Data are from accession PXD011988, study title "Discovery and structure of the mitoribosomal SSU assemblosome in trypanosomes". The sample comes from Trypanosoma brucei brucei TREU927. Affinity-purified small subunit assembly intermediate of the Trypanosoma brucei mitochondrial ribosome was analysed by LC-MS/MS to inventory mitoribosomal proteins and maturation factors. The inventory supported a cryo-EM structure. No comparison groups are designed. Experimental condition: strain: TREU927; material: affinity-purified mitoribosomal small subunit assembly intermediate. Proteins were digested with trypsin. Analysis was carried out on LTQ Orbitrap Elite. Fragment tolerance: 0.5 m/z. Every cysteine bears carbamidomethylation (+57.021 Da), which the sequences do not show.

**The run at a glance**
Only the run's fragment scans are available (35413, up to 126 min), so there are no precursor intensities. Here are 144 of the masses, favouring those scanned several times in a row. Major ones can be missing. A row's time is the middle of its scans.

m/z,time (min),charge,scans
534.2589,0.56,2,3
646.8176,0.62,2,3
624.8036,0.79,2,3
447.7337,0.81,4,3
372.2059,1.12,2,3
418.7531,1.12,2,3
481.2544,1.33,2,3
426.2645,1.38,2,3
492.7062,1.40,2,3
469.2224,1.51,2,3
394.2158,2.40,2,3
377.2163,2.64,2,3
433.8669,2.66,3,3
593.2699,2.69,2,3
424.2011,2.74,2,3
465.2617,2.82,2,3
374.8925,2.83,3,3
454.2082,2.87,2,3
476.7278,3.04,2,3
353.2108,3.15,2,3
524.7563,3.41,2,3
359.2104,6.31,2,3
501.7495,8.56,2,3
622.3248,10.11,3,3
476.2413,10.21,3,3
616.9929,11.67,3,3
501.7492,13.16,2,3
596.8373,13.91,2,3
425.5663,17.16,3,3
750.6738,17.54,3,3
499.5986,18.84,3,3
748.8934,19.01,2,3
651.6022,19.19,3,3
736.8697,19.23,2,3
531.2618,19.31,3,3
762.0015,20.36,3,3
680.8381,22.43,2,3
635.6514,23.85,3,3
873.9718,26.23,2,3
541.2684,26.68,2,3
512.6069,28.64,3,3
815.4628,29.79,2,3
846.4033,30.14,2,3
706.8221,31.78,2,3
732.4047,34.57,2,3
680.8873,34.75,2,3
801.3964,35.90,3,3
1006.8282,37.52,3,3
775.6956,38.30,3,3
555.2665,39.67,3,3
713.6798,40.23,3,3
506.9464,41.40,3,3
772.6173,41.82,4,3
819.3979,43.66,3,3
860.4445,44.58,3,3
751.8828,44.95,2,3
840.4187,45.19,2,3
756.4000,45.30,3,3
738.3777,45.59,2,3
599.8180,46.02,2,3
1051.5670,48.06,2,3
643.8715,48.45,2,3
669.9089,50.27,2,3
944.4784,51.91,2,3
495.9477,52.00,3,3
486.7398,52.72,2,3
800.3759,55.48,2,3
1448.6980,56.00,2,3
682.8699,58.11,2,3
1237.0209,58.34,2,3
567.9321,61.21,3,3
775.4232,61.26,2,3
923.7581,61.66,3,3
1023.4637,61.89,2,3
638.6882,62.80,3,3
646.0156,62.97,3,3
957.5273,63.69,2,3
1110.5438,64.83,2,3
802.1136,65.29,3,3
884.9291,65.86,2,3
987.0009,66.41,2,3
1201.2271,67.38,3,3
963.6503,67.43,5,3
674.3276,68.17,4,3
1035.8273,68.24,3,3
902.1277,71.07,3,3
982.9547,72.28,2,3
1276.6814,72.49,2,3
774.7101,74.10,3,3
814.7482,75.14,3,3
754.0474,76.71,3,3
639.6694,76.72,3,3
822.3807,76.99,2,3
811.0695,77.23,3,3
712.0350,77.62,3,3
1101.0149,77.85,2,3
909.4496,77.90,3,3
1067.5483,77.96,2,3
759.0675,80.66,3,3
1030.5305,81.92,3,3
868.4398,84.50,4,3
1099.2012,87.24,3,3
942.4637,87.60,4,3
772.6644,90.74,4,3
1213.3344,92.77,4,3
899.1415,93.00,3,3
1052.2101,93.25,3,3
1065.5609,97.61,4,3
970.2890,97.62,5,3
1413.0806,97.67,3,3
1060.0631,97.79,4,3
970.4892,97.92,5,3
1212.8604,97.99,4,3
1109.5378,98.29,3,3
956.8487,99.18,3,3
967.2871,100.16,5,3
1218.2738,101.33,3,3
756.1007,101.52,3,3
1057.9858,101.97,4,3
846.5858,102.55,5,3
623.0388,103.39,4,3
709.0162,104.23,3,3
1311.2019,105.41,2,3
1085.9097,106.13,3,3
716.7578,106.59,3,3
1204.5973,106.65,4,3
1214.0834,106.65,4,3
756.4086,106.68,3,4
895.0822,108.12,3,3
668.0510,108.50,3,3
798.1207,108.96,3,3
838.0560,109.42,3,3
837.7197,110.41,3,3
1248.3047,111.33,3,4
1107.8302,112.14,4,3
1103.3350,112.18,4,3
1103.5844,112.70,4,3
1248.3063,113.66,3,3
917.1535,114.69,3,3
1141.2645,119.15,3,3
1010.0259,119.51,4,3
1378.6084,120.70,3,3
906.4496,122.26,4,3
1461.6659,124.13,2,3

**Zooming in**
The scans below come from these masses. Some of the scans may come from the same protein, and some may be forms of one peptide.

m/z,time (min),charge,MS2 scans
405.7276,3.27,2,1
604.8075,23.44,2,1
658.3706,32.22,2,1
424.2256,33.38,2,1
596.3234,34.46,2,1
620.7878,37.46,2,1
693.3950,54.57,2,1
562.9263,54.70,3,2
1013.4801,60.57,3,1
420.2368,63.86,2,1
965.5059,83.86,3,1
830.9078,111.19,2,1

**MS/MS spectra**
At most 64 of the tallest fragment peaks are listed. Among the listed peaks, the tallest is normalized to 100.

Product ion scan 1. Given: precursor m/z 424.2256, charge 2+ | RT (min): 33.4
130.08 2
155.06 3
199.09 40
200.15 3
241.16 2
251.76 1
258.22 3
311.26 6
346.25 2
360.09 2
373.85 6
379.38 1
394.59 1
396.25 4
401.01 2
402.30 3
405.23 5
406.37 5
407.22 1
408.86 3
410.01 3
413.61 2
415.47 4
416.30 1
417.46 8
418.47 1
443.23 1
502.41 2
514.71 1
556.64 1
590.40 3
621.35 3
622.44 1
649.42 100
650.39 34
Leading candidate: no reliable match

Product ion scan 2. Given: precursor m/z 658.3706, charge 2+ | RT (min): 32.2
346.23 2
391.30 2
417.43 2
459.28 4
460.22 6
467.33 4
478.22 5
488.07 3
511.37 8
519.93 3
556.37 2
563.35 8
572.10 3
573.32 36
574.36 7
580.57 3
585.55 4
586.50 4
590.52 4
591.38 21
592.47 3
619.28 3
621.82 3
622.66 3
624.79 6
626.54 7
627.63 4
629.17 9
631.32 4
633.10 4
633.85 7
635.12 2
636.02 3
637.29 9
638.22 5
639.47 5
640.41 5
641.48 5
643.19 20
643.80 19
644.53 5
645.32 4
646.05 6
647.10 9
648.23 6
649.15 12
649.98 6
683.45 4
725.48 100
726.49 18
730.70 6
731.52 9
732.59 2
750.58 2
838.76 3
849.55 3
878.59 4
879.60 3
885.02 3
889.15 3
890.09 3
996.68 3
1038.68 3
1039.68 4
Leading candidate: YINSIPSPAVVR, highly likely
Fragment annotation:
* 391.30 = b3
* 460.22 = b4-H2O
* 478.22 = b4
* 511.37 = y10-H2O++
* 563.35 = a5
* 573.32 = b5-H2O
* 591.38 = b5
* 592.47 = b5 isotope
* 649.15 = parent-H2O++
* 725.48 = y7
* 726.49 = y7 isotope
* 1039.68 = y10

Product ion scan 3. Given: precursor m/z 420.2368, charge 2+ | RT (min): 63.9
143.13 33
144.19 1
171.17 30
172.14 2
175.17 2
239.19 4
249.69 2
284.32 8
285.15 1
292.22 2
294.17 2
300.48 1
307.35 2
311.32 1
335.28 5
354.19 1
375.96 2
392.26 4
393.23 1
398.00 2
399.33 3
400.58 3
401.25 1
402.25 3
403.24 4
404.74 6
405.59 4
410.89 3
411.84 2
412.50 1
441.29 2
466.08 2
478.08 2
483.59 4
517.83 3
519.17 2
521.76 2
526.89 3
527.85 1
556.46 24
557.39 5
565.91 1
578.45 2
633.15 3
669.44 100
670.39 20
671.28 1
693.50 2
Leading candidate: GILDFFK, almost certain
Fragment annotation:
* 143.13 = a2
* 171.17 = b2
* 284.32 = b3
* 294.17 = y2
* 335.28 = y5++
* 399.33 = b4
* 441.29 = y3
* 556.46 = y4
* 557.39 = y4 isotope
* 669.44 = y5
* 670.39 = y5 isotope

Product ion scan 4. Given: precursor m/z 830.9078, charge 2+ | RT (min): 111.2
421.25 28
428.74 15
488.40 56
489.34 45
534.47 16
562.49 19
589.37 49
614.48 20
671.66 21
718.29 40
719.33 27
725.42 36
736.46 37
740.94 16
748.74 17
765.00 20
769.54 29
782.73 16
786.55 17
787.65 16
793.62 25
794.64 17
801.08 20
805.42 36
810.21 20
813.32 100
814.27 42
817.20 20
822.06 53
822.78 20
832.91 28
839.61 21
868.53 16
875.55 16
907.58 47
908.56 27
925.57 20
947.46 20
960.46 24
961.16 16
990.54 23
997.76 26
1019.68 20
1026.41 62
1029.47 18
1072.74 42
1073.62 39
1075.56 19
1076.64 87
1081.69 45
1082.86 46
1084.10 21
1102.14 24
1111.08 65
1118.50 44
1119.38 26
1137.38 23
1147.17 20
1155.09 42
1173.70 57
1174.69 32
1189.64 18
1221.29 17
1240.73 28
Leading candidate: (ac)-MQFIYSLFTPSER, about even
Fragment annotation:
* 421.25 = a3
* 488.40 = y4
* 534.47 = a4
* 562.49 = b4
* 589.37 = y5
* 725.42 = b5
* 736.46 = y6
* 822.06 = parent-H2O++
* 907.58 = b7-H2O
* 925.57 = b7
* 1072.74 = b8
* 1173.70 = b9
* 1174.69 = b9 isotope

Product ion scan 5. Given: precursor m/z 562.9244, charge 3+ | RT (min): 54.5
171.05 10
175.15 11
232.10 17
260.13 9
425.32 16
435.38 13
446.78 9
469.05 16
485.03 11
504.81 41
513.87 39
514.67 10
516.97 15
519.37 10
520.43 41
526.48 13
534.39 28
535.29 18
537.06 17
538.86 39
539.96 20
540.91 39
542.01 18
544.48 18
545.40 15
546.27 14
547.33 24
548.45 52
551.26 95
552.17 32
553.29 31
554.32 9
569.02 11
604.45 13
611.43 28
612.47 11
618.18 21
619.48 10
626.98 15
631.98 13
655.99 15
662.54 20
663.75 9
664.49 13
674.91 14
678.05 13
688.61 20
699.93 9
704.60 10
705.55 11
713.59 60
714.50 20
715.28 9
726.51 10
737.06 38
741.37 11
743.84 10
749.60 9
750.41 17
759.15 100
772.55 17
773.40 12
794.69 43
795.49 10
Leading candidate: no peptide assigned

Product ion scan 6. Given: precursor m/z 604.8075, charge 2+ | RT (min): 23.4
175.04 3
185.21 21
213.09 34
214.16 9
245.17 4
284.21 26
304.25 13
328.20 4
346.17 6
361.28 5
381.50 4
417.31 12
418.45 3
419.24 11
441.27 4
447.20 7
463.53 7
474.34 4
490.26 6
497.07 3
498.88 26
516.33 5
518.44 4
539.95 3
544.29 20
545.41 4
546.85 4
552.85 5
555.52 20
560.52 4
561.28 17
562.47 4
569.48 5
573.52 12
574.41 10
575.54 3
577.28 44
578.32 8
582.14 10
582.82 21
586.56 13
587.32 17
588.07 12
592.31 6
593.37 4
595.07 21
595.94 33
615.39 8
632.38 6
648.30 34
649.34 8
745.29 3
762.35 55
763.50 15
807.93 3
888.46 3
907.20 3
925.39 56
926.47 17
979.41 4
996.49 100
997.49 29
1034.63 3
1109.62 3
Leading candidate: VLAYNACLER, almost certain
Fragment annotation:
* 175.04 = y1
* 185.21 = a2
* 213.09 = b2
* 284.21 = b3
* 304.25 = y2
* 417.31 = y3
* 418.45 = y3 isotope
* 419.24 = a4
* 447.20 = b4
* 498.88 = y8++
* 544.29 = b5-NH3
* 545.41 = b5-NH3 isotope
* 555.52 = y9++
* 561.28 = b5
* 562.47 = b5 isotope
* 577.28 = y4
* 578.32 = y4 isotope
* 595.94 = parent-H2O++
* 615.39 = b6-NH3
* 632.38 = b6
* 648.30 = y5
* 649.34 = y5 isotope
* 745.29 = y6-NH3
* 762.35 = y6
* 763.50 = y6 isotope
* 888.46 = b8-NH3
* 925.39 = y7
* 926.47 = y7 isotope
* 979.41 = y8-NH3
* 996.49 = y8
* 997.49 = y8 isotope
* 1034.63 = b9
* 1109.62 = y9

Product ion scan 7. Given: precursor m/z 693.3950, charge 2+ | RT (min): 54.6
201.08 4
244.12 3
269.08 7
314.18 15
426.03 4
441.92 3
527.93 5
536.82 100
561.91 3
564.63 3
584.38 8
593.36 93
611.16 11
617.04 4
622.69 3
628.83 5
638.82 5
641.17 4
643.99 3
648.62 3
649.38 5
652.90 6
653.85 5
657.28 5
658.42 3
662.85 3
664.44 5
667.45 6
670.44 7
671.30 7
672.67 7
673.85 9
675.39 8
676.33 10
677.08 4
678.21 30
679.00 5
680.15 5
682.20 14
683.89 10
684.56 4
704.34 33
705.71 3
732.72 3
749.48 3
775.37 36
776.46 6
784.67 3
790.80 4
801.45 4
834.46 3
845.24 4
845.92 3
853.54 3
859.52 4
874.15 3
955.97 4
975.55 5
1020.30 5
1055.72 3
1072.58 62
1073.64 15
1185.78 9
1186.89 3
Leading candidate: TVLPTVAGDMLLR, almost certain
Fragment annotation:
* 201.08 = b2
* 314.18 = b3
* 536.82 = y10++
* 593.36 = y11++ or b6-H2O
* 611.16 = b6
* 664.44 = b7-H2O
* 682.20 = b7
* 704.34 = y6
* 775.37 = y7
* 776.46 = y7 isotope
* 975.55 = y9
* 1072.58 = y10
* 1073.64 = y10 isotope
* 1185.78 = y11
* 1186.89 = y11 isotope

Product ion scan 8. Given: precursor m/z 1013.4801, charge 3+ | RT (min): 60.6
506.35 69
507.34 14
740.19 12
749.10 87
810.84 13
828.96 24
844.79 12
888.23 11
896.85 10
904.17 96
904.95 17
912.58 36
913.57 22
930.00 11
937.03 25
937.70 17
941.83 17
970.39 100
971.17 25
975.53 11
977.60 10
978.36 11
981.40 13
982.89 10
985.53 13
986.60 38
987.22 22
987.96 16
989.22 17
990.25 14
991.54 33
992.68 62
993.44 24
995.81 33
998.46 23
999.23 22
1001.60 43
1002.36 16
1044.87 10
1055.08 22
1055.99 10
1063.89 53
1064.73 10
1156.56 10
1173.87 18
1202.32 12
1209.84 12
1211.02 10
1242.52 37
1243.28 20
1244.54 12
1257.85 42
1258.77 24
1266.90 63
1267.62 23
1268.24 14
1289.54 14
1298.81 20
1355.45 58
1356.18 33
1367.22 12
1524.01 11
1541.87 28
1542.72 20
Leading candidate: not identified

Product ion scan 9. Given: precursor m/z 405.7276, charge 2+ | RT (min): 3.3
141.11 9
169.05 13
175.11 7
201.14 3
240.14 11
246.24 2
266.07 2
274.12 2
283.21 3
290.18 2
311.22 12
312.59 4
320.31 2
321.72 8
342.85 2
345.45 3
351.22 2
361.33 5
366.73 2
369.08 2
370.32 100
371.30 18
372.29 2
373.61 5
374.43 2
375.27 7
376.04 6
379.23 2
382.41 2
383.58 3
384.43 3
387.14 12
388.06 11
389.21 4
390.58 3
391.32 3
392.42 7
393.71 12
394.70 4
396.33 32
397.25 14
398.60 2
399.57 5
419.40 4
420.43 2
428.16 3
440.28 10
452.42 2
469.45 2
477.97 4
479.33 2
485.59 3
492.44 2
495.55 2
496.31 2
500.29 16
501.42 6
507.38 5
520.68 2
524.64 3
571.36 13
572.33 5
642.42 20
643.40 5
Leading candidate: APAAEPVR, almost certain
Fragment annotation:
* 141.11 = a2
* 169.05 = b2
* 175.11 = y1
* 240.14 = b3
* 283.21 = a4
* 311.22 = b4
* 321.72 = y6++
* 370.32 = y7++
* 371.30 = y3
* 372.29 = y3 isotope
* 396.33 = parent-H2O++
* 440.28 = b5
* 500.29 = y4
* 501.42 = y4 isotope
* 571.36 = y5
* 572.33 = y5 isotope
* 642.42 = y6
* 643.40 = y6 isotope

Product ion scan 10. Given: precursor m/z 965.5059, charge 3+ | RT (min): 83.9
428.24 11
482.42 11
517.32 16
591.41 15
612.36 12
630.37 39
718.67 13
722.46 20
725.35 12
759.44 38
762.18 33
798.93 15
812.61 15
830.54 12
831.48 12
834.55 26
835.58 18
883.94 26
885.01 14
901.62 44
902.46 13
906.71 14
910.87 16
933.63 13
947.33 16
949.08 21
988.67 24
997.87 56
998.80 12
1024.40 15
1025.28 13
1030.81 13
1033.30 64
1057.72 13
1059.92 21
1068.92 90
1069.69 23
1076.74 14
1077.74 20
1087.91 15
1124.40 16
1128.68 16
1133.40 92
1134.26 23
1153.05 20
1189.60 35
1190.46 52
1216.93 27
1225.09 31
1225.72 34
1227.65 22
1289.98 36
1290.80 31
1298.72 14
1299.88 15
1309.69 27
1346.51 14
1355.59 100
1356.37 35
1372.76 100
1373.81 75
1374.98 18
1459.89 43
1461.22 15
Leading candidate: GKMEALEAAGAVVAHSPAQLGALMAELMK, almost certain
Fragment annotation:
* 428.24 = b4-H2O
* 482.42 = y9++
* 517.32 = b5
* 591.41 = y5
* 612.36 = b6-H2O
* 630.37 = b6
* 718.67 = b15++
* 722.46 = y6
* 759.44 = b7
* 762.18 = b16++
* 798.93 = y15++
* 830.54 = b8
* 834.55 = y16++
* 883.94 = y17++
* 933.63 = y18++
* 988.67 = y20-H2O++
* 997.87 = y20++
* 1030.81 = b22++
* 1033.30 = y21++
* 1068.92 = y22++
* 1076.74 = y10
* 1128.68 = b12
* 1133.40 = y23++
* 1189.60 = y24++
* 1225.09 = y25++
* 1227.65 = b13
* 1289.98 = y26++
* 1298.72 = b14
* 1355.59 = y27++
* 1372.76 = y13
* 1373.81 = y13 isotope
* 1459.89 = y14

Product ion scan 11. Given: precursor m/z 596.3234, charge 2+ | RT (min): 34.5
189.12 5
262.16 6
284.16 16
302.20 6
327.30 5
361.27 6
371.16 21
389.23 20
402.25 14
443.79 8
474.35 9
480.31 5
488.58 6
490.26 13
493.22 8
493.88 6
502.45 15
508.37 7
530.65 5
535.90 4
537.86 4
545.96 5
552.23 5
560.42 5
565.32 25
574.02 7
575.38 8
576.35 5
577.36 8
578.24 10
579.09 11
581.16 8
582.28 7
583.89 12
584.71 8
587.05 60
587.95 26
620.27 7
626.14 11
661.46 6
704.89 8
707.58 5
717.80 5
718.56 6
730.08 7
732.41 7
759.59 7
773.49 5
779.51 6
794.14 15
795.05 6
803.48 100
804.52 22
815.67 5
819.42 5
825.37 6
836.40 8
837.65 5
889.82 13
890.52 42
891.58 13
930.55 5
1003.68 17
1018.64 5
Leading candidate: TSLSPTMLVSR, almost certain
Fragment annotation:
* 189.12 = b2
* 262.16 = y2
* 284.16 = b3-H2O
* 302.20 = b3
* 371.16 = b4-H2O
* 389.23 = b4
* 402.25 = y7++
* 474.35 = y4
* 502.45 = y9++
* 545.96 = y10++
* 587.05 = parent-H2O++
* 803.48 = y7
* 804.52 = y7 isotope
* 890.52 = y8
* 891.58 = y8 isotope
* 930.55 = b9
* 1003.68 = y9

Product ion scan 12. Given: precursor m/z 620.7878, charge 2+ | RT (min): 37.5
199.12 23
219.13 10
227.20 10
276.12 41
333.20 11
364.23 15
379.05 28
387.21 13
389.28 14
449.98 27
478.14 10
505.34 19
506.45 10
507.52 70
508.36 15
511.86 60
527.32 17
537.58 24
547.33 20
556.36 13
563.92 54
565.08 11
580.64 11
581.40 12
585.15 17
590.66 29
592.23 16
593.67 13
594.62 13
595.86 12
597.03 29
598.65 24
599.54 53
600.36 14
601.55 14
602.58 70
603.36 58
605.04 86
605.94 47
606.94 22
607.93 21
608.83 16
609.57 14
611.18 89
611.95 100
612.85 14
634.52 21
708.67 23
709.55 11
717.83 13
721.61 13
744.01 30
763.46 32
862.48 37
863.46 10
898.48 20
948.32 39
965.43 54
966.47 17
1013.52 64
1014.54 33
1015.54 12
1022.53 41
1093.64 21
Leading candidate: FACVENMLKE, almost certain
Fragment annotation:
* 219.13 = b2
* 276.12 = y2
* 379.05 = b3
* 389.28 = y3
* 478.14 = b4
* 511.86 = y8++
* 547.33 = y9++ or b9++
* 611.95 = parent-H2O++
* 634.52 = y5
* 763.46 = y6
* 862.48 = y7
* 863.46 = y7 isotope
* 965.43 = b8
* 966.47 = b8 isotope
* 1022.53 = y8
* 1093.64 = y9 or b9

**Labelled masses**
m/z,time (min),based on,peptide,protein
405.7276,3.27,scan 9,APAAEPVR,Rhodanese domain-containing protein (Q57ZZ1)
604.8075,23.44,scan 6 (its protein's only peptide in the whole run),VLAYNACLER,Tb04.3M17.340 (rests on one peptide)
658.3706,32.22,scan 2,YINSIPSPAVVR,Rhodanese domain-containing protein (Q57ZZ1)
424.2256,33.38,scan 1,no label,-
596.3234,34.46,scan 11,TSLSPTMLVSR,Rhodanese domain-containing protein (Q57ZZ1)
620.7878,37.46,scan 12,FACVENMLKE,Rhodanese domain-containing protein (Q57ZZ1)
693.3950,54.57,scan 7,TVLPTVAGDMLLR,Rhodanese domain-containing protein (Q57ZZ1)
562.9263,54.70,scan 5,no label,-
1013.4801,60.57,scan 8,no label,-
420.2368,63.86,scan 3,GILDFFK,Rhodanese domain-containing protein (Q57ZZ1)
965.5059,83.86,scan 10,GKMEALEAAGAVVAHSPAQLGALMAELMK,Tb03.48O8.710
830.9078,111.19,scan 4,(ac)-MQFIYSLFTPSER (only a guess),"Rhodanese domain-containing protein (Q57ZZ1), if the peptide is right"

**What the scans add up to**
- Scans 2, 3, 7, 9, 11 and 12: 6 peptides of Rhodanese domain-containing protein (Tb04.5E12.1110, Q57ZZ1). These scans cover residues 159-170, 186-200, 203-213, 268-280 and 291-300 of its 301 residues. Scan 4 may belong here too.